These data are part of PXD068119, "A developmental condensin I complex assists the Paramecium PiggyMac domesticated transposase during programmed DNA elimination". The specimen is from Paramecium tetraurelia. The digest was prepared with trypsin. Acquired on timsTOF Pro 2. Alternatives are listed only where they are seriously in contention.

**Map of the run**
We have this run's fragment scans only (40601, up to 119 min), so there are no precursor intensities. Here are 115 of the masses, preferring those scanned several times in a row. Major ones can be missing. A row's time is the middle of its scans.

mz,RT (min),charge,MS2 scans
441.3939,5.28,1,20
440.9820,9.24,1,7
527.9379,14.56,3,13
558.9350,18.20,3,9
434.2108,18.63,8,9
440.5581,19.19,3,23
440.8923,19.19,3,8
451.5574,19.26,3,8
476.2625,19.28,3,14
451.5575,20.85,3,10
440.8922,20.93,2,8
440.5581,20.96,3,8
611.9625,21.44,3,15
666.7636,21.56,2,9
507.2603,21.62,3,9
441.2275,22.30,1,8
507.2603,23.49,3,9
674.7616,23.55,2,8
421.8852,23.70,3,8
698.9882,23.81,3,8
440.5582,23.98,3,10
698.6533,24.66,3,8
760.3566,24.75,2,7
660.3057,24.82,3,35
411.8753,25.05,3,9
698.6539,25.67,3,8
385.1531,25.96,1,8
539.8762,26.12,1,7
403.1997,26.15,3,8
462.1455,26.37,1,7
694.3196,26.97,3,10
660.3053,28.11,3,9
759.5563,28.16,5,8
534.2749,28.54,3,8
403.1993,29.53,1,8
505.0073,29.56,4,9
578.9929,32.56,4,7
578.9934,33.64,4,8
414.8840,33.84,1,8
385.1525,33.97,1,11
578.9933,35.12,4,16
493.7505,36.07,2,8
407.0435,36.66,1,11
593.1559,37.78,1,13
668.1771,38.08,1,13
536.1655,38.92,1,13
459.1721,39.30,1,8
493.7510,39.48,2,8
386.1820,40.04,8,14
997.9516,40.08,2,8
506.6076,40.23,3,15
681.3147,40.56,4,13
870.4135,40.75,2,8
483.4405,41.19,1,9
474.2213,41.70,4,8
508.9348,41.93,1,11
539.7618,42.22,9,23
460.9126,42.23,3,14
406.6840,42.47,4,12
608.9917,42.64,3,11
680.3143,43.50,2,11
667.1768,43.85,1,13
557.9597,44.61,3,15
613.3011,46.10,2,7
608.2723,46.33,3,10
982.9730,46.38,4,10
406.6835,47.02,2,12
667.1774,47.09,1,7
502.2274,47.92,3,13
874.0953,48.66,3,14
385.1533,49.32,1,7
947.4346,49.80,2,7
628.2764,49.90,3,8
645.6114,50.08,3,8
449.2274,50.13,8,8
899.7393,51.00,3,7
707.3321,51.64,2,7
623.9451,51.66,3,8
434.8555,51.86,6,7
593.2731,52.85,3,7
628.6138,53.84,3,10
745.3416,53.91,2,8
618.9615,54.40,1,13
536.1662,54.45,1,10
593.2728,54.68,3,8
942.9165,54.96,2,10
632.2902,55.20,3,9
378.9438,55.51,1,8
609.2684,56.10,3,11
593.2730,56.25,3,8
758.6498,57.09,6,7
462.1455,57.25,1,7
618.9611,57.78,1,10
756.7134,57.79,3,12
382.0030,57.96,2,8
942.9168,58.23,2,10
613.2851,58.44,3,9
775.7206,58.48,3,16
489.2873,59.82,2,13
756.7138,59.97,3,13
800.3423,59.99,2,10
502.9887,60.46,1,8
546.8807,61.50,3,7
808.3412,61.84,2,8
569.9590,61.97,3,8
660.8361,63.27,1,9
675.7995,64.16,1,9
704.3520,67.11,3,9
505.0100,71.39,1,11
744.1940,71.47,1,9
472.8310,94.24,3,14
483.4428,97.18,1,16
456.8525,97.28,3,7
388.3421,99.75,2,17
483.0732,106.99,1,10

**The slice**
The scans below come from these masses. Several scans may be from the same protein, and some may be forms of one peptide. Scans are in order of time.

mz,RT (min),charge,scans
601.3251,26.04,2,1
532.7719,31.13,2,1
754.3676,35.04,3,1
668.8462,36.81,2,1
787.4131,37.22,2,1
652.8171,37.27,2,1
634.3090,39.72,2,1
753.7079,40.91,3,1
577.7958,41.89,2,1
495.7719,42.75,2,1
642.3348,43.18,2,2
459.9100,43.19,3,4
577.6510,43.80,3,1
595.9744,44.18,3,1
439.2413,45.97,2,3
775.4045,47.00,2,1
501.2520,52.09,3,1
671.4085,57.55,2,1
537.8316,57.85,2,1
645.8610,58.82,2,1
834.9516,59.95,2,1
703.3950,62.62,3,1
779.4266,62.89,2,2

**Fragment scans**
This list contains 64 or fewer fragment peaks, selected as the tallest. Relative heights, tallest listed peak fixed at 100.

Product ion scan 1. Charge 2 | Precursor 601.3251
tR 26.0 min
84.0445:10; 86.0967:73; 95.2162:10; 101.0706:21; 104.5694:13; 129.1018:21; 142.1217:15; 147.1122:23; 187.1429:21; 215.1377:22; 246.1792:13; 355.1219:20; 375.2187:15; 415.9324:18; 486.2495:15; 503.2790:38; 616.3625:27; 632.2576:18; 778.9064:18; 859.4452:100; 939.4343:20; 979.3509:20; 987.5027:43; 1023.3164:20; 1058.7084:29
Sequence: TIQDQIDQLK 0.98
Protein: FGFR1 oncogene partner (FOP) N-terminal dimerisation domain-containing protein (GSPATT00011360001, A0CY94)
Matched peaks: y1 +K 147.1122 | y4 +DQL 503.2790 | y5 +I 616.3625 | y7 +DQ 859.4452 | y8 +Q 987.5027 | b2 +TI 215.1377 | y1-H2O 129.1018 | y4-NH3 486.2495 | a2 187.1429 | Imm-Q-NH3 84.0445 | Imm-L/I 86.0967 | Imm-Q 101.0706

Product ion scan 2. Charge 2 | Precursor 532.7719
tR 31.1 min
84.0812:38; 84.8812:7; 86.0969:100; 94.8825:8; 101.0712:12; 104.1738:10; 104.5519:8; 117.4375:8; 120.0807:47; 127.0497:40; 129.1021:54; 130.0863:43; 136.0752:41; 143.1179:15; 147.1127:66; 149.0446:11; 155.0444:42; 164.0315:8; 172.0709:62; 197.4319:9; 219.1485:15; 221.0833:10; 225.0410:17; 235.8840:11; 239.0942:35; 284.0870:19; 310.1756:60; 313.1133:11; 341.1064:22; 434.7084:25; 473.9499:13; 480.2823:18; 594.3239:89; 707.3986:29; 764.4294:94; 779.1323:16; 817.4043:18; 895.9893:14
Sequence: GNEGINGLYK 0.99
Protein: Uncharacterized protein (GSPATT00024660001, A0E9G2)
Matched peaks: y1 +K 147.1127 | y2 +Y 310.1756 | y4 +GL 480.2823 | y5 +N 594.3239 | y7 +GI 764.4294 | b2 +GN 172.0709 | y1-H2O 129.1021 | y1-NH3 130.0863 | b2-NH3 155.0444 | b3-NH3 284.0870 | b4-NH3 341.1064 | Imm-K-NH3 84.0812 | Imm-L/I 86.0969 | Imm-Y 136.0752

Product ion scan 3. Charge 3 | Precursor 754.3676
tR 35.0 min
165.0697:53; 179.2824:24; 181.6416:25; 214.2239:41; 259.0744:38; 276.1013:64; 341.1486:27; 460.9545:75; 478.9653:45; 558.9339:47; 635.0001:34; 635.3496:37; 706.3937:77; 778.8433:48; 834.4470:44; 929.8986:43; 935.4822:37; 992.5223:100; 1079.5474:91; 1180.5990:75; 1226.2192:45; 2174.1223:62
Sequence: M(ox)QTSKPGSFTTSGTQAFNQVK 0.90
Protein: a variant or close relative of Uncharacterized protein (GSPATT00024660001, A0E9G2)
Matched peaks: y5 635.3496 | y6 +A 706.3937 | y7 +Q 834.4470 | y8 +T 935.4822 | y9 +G 992.5223 | y10 +S 1079.5474 | y11 +T 1180.5990 | b2 +M(ox)Q 276.1013 | b2-NH3 259.0744

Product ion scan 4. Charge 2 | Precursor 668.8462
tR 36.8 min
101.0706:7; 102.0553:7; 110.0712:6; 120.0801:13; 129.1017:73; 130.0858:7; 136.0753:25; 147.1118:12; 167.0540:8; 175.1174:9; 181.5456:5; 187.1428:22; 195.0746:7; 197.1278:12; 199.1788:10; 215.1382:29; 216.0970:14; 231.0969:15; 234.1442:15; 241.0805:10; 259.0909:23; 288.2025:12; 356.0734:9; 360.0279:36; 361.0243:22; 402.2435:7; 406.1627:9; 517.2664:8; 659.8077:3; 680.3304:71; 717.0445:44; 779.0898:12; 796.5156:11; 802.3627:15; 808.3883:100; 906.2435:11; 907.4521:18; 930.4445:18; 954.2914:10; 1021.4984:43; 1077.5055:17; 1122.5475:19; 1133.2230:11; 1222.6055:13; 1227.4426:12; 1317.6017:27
Sequence: LTTNVQYDNIR 0.99
Protein: Uncharacterized protein (GSPATT00004235001, A0BC74)
Matched peaks: y1 +R 175.1174 | y2 +I 288.2025 | y3 +N 402.2435 | y4 +D 517.2664 | y5 +Y 680.3304 | y6 +Q 808.3883 | y7 +V 907.4521 | y8 +N 1021.4984 | y9 +T 1122.5475 | b2 +LT 215.1382 | b2-H2O 197.1278 | a2 187.1428 | TN internal 216.0970 | Imm-Q 101.0706 | Imm-Y 136.0753

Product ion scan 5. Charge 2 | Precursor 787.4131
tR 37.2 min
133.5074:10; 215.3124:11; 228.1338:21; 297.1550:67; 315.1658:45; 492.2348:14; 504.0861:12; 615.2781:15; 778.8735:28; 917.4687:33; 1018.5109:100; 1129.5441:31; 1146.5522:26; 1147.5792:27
Sequence: LNSIQTGGSLGENVGK 0.90
Protein: Uncharacterized protein (GSPATT00024660001, A0E9G2)
Matched peaks: y10 917.4687 | y11 +T 1018.5109 | b2 +LN 228.1338 | b3 +S 315.1658 | y12-NH3 1129.5441 | b3-H2O 297.1550

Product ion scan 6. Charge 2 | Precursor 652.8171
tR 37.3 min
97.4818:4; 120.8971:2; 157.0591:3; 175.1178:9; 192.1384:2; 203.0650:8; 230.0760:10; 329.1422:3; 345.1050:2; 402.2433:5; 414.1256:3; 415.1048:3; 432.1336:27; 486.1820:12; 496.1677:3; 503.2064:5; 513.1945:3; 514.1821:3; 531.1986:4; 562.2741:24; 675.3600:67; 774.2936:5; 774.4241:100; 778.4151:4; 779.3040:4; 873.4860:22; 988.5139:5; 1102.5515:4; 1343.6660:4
Sequence: SDNDVVIC(cam)GAVR 0.99
Protein: acetyl-CoA C-acyltransferase (GSPATT00023190001, A0E400)
Matched peaks: y1 +R 175.1178 | y4 +GAV 402.2433 | y5 +C(cam) 562.2741 | y6 +I 675.3600 | y7 +V 774.4241 | y8 +V 873.4860 | y9 +D 988.5139 | y10 +N 1102.5515 | b2 +SD 203.0650 | b4 +ND 432.1336 | b5 +V 531.1986 | b4-H2O 414.1256 | b4-NH3 415.1048 | b5-H2O 513.1945 | b5-NH3 514.1821 | a5 503.2064 | DN internal 230.0760 | NDV internal 329.1422

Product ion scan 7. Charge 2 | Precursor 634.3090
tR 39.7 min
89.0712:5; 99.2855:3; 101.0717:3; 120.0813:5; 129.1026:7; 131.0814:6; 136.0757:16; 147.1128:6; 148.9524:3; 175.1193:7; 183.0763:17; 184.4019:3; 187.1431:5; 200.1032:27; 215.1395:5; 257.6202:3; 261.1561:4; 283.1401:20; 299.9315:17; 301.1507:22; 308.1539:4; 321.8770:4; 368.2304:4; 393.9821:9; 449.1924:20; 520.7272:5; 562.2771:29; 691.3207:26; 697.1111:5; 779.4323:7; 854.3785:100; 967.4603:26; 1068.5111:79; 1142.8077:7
Sequence: AQTIYELGC(cam)GR 0.99
Protein: FGFR1 oncogene partner (FOP) N-terminal dimerisation domain-containing protein (GSPATT00002270001, A0DGH4)
Matched peaks: y1 +R 175.1193 | y4 +GC(cam)G 449.1924 | y5 +L 562.2771 | y6 +E 691.3207 | y7 +Y 854.3785 | y8 +I 967.4603 | y9 +T 1068.5111 | b2 +AQ 200.1032 | b3 +T 301.1507 | b2-NH3 183.0763 | b3-H2O 283.1401 | TI-CO internal 187.1431 | TI internal 215.1395 | Imm-Q 101.0717 | Imm-Y 136.0757

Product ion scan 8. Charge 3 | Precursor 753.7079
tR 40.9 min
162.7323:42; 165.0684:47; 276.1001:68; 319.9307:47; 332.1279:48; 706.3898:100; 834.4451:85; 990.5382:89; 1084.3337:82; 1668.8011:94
Sequence: M(ox)QTSKPGSFTTSGVQAFNQVK 0.60; else something else 0.40
Protein: Uncharacterized protein (GSPATT00024660001, A0E9G2), if the peptide is right
Matched peaks: y6 706.3898 | y7 +Q 834.4451 | y9 +GV 990.5382 | b2 +M(ox)Q 276.1001

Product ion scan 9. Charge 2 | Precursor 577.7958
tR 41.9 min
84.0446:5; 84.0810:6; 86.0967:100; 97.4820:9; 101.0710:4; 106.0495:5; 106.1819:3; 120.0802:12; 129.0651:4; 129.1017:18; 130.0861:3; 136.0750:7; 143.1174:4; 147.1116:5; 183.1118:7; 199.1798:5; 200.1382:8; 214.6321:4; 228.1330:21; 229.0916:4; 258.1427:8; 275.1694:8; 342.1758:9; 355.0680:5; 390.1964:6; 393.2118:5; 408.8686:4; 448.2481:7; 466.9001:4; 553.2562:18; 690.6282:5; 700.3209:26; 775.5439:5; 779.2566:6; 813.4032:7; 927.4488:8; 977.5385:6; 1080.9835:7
Sequence: INNLFYDQK 0.99
Protein: Uncharacterized protein (GSPATT00036290001, A0C8N8)
Matched peaks: y1 +K 147.1116 | y2 +Q 275.1694 | y3 +D 390.1964 | y4 +Y 553.2562 | y5 +F 700.3209 | y6 +L 813.4032 | y7 +N 927.4488 | b2 +IN 228.1330 | b3 +N 342.1758 | y1-H2O 129.1017 | y1-NH3 130.0861 | y2-NH3 258.1427 | a2 200.1382 | NN internal 229.0916 | Imm-Q-NH3 84.0446 | Imm-K-NH3 84.0810 | Imm-L/I 86.0967 | Imm-Q 101.0710 | Imm-F 120.0802 | Imm-Y 136.0750

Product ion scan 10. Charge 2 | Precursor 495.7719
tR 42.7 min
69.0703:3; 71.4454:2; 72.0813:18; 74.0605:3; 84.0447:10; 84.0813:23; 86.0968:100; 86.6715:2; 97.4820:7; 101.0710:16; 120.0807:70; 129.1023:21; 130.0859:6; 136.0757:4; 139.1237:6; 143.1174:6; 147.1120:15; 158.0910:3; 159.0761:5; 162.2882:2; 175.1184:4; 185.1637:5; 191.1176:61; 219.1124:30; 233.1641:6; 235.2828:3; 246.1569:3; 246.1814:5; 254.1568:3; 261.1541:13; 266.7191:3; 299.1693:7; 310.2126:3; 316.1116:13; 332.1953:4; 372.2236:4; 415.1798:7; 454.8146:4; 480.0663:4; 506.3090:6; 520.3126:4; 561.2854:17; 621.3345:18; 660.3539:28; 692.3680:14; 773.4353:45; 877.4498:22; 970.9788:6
Sequence: IGQADFLAR 0.99
Protein: Uncharacterized protein (GSPATT00036290001, A0C8N8)
Matched peaks: y1 +R 175.1184 | y2 +A 246.1569 | y4 +FL 506.3090 | y5 +D 621.3345 | y6 +A 692.3680 | y8 +GQ 877.4498 | b3 +IGQ 299.1693 | y1-NH3 158.0910 | a2 143.1174 | FLA internal 332.1953 | Imm-Q-NH3 84.0447 | Imm-L/I 86.0968 | Imm-Q 101.0710 | Imm-F 120.0807

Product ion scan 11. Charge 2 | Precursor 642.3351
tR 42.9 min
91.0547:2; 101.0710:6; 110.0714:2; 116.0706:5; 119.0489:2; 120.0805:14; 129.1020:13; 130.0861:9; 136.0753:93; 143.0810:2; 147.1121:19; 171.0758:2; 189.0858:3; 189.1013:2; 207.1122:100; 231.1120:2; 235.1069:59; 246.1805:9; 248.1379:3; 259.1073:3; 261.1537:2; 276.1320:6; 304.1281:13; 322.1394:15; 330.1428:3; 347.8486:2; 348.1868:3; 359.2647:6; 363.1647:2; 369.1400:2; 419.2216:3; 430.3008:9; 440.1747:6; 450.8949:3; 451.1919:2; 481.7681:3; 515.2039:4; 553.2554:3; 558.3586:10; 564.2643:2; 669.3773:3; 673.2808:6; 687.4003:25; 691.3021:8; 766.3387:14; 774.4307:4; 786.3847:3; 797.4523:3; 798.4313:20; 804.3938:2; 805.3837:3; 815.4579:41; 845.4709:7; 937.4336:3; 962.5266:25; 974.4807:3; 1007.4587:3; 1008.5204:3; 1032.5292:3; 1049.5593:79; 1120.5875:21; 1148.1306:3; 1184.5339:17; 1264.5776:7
Sequence: YASFQEQALVK 0.99
Protein: Uncharacterized protein (GSPATT00023767001, A0E6X2)
Matched peaks: y1 +K 147.1121 | y2 +V 246.1805 | y3 +L 359.2647 | y4 +A 430.3008 | y5 +Q 558.3586 | y6 +E 687.4003 | y7 +Q 815.4579 | y8 +F 962.5266 | y8^2 481.7681 | y9 +S 1049.5593 | y10 +A 1120.5875 | b2 +YA 235.1069 | b3 +S 322.1394 | y1-H2O 129.1020 | y1-NH3 130.0861 | y7-H2O 797.4523 | y7-NH3 798.4313 | y9-NH3 1032.5292 | b3-H2O 304.1281 | b4-H2O 451.1919 | a2 207.1122 | FQ-CO internal 248.1379 | FQ internal 276.1320 | SFQ internal 363.1647 | Imm-Q 101.0710 | Imm-F 120.0805 | Imm-Y 136.0753

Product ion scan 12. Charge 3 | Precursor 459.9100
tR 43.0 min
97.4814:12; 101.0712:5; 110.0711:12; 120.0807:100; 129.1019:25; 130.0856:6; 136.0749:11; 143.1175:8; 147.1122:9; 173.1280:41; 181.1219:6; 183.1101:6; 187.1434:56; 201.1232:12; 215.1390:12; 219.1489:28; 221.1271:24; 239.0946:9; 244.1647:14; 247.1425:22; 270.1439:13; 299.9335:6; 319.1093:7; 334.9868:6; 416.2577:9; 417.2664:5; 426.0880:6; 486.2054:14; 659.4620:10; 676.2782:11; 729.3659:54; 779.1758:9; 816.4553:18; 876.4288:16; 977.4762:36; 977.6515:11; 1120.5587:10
Sequence: LSSITFGGSFHPK 0.99
Protein: Tyrosyl-DNA phosphodiesterase (TDP2, Q3SE74)
Matched peaks: y1 +K 147.1122 | y2 +P 244.1647 | y7 729.3659 | y8 +F 876.4288 | y9 +T 977.4762 | b2 +LS 201.1232 | y1-H2O 129.1019 | y1-NH3 130.0856 | b2-H2O 183.1101 | b3-H2O 270.1439 | a2 173.1280 | IT-CO internal 187.1434 | IT internal 215.1390 | Imm-H 110.0711 | Imm-F 120.0807

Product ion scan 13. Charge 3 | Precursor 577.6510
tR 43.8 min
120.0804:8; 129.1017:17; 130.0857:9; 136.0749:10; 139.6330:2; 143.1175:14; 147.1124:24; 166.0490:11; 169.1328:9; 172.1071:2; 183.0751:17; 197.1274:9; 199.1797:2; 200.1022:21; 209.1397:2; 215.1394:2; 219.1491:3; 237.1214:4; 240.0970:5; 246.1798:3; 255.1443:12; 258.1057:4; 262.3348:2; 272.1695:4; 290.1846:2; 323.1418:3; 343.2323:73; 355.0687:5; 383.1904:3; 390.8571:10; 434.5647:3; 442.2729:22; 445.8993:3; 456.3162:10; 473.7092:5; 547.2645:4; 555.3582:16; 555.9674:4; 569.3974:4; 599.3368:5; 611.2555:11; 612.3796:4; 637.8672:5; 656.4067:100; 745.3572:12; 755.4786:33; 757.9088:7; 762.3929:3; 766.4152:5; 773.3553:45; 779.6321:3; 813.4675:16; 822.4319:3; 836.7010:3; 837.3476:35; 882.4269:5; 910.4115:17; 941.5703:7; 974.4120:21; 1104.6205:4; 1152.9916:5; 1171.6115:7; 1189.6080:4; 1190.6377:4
Sequence: AQQEGLYKDEIIPVK 0.99
Protein: acetyl-CoA C-acyltransferase (GSPATT00023190001, A0E400)
Matched peaks: y1 +K 147.1124 | y2 +V 246.1798 | y3 +P 343.2323 | y4 +I 456.3162 | y5 +I 569.3974 | y7 +DE 813.4675 | y8 +K 941.5703 | y9 +Y 1104.6205 | y11^2 +GL 637.8672 | y13^2 +QE 766.4152 | b2 +AQ 200.1022 | y1-H2O 129.1017 | y1-NH3 130.0857 | y13-NH3^2 757.9088 | b2-NH3 183.0751 | a2 172.1071 | Imm-Y 136.0749

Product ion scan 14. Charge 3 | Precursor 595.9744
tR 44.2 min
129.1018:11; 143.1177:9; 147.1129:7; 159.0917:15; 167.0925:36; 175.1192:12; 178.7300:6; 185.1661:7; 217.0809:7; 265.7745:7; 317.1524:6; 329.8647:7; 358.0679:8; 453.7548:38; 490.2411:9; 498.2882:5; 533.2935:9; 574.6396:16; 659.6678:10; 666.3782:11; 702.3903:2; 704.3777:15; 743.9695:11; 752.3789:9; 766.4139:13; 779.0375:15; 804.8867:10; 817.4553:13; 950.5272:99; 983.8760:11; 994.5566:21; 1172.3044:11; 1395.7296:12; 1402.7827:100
Sequence: none found

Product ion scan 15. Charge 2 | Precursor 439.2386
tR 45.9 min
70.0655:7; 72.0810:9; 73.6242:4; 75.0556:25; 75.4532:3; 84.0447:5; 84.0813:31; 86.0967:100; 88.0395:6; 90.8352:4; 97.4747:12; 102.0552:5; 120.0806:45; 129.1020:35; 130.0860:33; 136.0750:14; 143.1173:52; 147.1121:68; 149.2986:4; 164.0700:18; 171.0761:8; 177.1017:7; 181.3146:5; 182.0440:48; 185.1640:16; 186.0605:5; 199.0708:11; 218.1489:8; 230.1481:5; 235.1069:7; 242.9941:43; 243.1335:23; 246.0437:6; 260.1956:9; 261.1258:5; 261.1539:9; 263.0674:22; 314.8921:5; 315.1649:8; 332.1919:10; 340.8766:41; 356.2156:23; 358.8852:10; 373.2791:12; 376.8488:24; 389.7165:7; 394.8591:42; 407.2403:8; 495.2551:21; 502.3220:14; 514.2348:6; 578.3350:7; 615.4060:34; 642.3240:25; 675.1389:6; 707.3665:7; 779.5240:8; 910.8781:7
Sequence: DM(ox)LELIK 0.90
Protein: FGFR1 oncogene partner (FOP) N-terminal dimerisation domain-containing protein (GSPATT00002270001, A0DGH4)
Matched peaks: y1 +K 147.1121 | y2 +I 260.1956 | y3 +L 373.2791 | y4 +E 502.3220 | y5 +L 615.4060 | b2 +DM(ox) 263.0674 | y1-H2O 129.1020 | y1-NH3 130.0860 | b2-CH4SO 199.0708 | a1 88.0395 | p-CH4SO^2 407.2403 | LEL internal 356.2156 | Imm-E-H2O 84.0447 | Imm-K-NH3 84.0813 | Imm-L/I 86.0967 | Imm-E 102.0552

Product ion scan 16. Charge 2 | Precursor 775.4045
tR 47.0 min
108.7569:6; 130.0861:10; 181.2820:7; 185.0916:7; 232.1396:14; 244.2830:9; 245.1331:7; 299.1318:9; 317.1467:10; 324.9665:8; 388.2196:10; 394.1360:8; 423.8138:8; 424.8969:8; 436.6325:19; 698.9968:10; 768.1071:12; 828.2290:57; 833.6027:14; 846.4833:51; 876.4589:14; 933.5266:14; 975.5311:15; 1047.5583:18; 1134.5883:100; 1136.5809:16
Sequence: TTNVSNSPIQYIGR 0.90
Protein: 2-oxoglutarate dehydrogenase, mitochondrial (GSPATT00020020001, A0DTH2)
Matched peaks: y2 +GR 232.1396 | y7 846.4833 | y8 +S 933.5266 | y9 +N 1047.5583 | y10 +S 1134.5883 | b3 +TTN 317.1467 | b2-H2O 185.0916 | b3-H2O 299.1318

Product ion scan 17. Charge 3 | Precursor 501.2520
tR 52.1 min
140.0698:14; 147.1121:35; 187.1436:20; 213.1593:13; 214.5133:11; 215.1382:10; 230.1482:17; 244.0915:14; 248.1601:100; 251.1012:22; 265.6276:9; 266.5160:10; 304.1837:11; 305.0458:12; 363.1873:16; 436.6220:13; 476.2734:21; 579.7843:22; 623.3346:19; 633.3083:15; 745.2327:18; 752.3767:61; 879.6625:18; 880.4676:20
Sequence: ETIDYKEFIDTK 0.99
Protein: Uncharacterized protein (GSPATT00036290001, A0C8N8)
Matched peaks: y1 +K 147.1121 | y2 +T 248.1601 | y3 +D 363.1873 | y4 +I 476.2734 | y5 +F 623.3346 | y6 +E 752.3767 | y7 +K 880.4676 | y9^2 +DY 579.7843 | y2-H2O 230.1482 | TI-CO internal 187.1436 | TI internal 215.1382

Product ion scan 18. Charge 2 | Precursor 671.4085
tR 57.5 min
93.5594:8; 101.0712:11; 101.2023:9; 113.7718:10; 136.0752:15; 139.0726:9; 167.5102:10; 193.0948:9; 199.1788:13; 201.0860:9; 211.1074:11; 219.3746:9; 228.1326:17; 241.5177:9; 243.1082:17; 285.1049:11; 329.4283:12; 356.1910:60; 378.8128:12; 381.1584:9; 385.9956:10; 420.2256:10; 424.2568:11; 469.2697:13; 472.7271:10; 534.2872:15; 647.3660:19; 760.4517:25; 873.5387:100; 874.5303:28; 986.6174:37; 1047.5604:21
Sequence: INQILLLQTASK 0.99
Protein: Uncharacterized protein (GSPATT00002086001, A0DFZ1)
Matched peaks: y5 534.2872 | y6 +L 647.3660 | y7 +L 760.4517 | y8 +L 873.5387 | y9 +I 986.6174 | b2 +IN 228.1326 | b3 +Q 356.1910 | b4 +I 469.2697 | b2-NH3 211.1074 | NQ internal 243.1082 | Imm-Q 101.0712

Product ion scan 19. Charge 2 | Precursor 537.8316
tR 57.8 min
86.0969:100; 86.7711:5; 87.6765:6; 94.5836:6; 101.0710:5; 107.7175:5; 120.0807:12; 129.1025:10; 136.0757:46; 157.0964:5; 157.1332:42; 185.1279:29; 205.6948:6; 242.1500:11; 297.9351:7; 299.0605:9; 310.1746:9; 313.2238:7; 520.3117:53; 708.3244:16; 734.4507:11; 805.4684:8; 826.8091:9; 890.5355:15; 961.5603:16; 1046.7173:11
Sequence: IAGVTIPIYK 0.99
Protein: Inosine/uridine-preferring nucleoside hydrolase domain-containing protein (GSPATT00004888001, A0BIZ8)
Matched peaks: y2 +YK 310.1746 | y4 +PI 520.3117 | y6 +TI 734.4507 | y8 +GV 890.5355 | y9 +A 961.5603 | b2 +IA 185.1279 | b3 +G 242.1500 | y1-H2O 129.1025 | a2 157.1332 | GV internal 157.0964 | Imm-L/I 86.0969 | Imm-Y 136.0757

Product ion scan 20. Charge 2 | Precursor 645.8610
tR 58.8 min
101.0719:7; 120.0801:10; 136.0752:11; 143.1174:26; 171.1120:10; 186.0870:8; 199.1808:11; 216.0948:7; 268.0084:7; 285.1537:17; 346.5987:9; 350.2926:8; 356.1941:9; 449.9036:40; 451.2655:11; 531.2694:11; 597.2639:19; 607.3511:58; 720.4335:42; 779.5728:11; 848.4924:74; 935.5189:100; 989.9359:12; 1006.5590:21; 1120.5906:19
Sequence: GLNASQIGVYLR 0.99
Protein: Chromosome undetermined scaffold_33, whole genome shotgun sequence (GSPATT00012078001, A0D0F9)
Matched peaks: y3 +YLR 451.2655 | y5 +GV 607.3511 | y6 +I 720.4335 | y7 +Q 848.4924 | y8 +S 935.5189 | y9 +A 1006.5590 | y10 +N 1120.5906 | b2 +GL 171.1120 | b3 +N 285.1537 | b4 +A 356.1941 | a2 143.1174 | NA internal 186.0870 | SQ internal 216.0948 | Imm-Y 136.0752

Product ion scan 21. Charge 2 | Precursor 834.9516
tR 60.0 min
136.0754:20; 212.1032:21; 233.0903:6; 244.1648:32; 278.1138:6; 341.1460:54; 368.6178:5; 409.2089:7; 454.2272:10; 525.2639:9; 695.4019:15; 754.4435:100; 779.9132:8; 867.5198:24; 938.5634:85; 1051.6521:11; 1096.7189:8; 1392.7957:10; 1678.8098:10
Sequence: YNPNEIALPQTALPK 0.90
Protein: Uncharacterized protein (GSPATT00036290001, A0C8N8)
Matched peaks: y2 +PK 244.1648 | y7 754.4435 | y8 +L 867.5198 | y9 +A 938.5634 | y10 +I 1051.6521 | b2 +YN 278.1138 | NP internal 212.1032 | PNE internal 341.1460 | PNEI internal 454.2272 | PNEIA internal 525.2639 | Imm-Y 136.0754

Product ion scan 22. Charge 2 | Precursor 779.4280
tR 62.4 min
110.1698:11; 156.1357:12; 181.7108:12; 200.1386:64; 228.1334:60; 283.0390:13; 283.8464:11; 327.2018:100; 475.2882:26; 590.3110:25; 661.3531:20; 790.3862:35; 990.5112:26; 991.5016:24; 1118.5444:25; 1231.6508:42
Sequence: NLVIQSLEAN(deam)GSLAK 0.98
Protein: FGFR1 oncogene partner (FOP) N-terminal dimerisation domain-containing protein (GSPATT00002270001, A0DGH4)
Matched peaks: y5 475.2882 | y6 +N(deam) 590.3110 | y7 +A 661.3531 | y8 +E 790.3862 | y10 +SL 990.5112 | y12 +IQ 1231.6508 | b2 +NL 228.1334 | b3 +V 327.2018 | a2 200.1386

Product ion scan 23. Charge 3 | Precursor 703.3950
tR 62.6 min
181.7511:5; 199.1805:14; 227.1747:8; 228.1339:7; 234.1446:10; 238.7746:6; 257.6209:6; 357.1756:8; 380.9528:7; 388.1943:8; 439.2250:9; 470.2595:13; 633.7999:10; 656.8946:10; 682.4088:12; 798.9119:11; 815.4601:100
Sequence: LIQDIVVGNVNQPGSGAIVSK 0.90
Protein: acetyl-CoA C-acyltransferase (GSPATT00023190001, A0E400)
Matched peaks: y2 +SK 234.1446 | y9 815.4601 | b2 +LI 227.1747 | b4 +QD 470.2595 | b6 +IV 682.4088 | a2 199.1805 | IQD internal 357.1756

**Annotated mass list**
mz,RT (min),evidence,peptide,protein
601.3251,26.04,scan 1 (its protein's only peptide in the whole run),TIQDQIDQLK,FGFR1 oncogene partner (FOP) N-terminal dimerisation domain-containing protein (A0CY94) (rests on one peptide)
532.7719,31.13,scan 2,GNEGINGLYK,Uncharacterized protein (A0E9G2)
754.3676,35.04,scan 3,M(ox)QTSKPGSFTTSGTQAFNQVK,a variant or close relative of Uncharacterized protein (A0E9G2)
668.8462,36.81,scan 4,LTTNVQYDNIR,Uncharacterized protein (A0BC74)
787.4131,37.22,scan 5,LNSIQTGGSLGENVGK,Uncharacterized protein (A0E9G2)
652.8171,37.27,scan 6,SDNDVVIC(cam)GAVR,acetyl-CoA C-acyltransferase (A0E400)
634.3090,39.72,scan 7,AQTIYELGC(cam)GR,FGFR1 oncogene partner (FOP) N-terminal dimerisation domain-containing protein (A0DGH4)
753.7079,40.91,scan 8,M(ox)QTSKPGSFTTSGVQAFNQVK (uncertain),"Uncharacterized protein (A0E9G2), if the peptide is right"
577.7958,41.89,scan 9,INNLFYDQK,Uncharacterized protein (A0C8N8)
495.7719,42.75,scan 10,IGQADFLAR,Uncharacterized protein (A0C8N8)
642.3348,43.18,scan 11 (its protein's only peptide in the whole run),YASFQEQALVK,Uncharacterized protein (A0E6X2) (rests on one peptide)
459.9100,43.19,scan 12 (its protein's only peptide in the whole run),LSSITFGGSFHPK,TDP2 (rests on one peptide)
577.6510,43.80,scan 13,AQQEGLYKDEIIPVK,acetyl-CoA C-acyltransferase (A0E400)
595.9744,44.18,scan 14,unknown,-
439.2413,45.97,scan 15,DM(ox)LELIK,FGFR1 oncogene partner (FOP) N-terminal dimerisation domain-containing protein (A0DGH4)
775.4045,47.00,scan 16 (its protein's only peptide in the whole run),TTNVSNSPIQYIGR,"2-oxoglutarate dehydrogenase, mitochondrial (A0DTH2) (rests on one peptide)"
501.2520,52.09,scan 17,ETIDYKEFIDTK,Uncharacterized protein (A0C8N8)
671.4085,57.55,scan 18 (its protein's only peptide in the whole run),INQILLLQTASK,Uncharacterized protein (A0DFZ1) (rests on one peptide)
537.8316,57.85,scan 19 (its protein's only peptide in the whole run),IAGVTIPIYK,Inosine/uridine-preferring nucleoside hydrolase domain-containing protein (A0BIZ8) (rests on one peptide)
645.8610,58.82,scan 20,GLNASQIGVYLR,"Chromosome undetermined scaffold_33, whole genome shotgun sequence (A0D0F9)"
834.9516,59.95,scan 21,YNPNEIALPQTALPK,Uncharacterized protein (A0C8N8)
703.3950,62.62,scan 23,LIQDIVVGNVNQPGSGAIVSK,acetyl-CoA C-acyltransferase (A0E400)
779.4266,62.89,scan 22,NLVIQSLEAN(deam)GSLAK,FGFR1 oncogene partner (FOP) N-terminal dimerisation domain-containing protein (A0DGH4)

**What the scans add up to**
- Scans 2, 3 and 5: 3 peptides of Uncharacterized protein (GSPATT00024660001, A0E9G2) or of its close relatives. Scan 8 may belong here too.
- Scans 6, 13 and 23: 3 peptides of acetyl-CoA C-acyltransferase (GSPATT00023190001, A0E400). These scans cover residues 21-32, 69-89 and 203-217 of its 412 residues.
- Scans 7, 15 and 22: 3 peptides of FGFR1 oncogene partner (FOP) N-terminal dimerisation domain-containing protein (GSPATT00002270001, A0DGH4). These scans cover residues 9-23 and 56-73 of its 375 residues.
- Scans 9, 10, 17 and 21: 4 peptides of Uncharacterized protein (GSPATT00036290001, A0C8N8). These scans cover residues 62-70, 151-162, 231-245 and 275-283 of its 490 residues.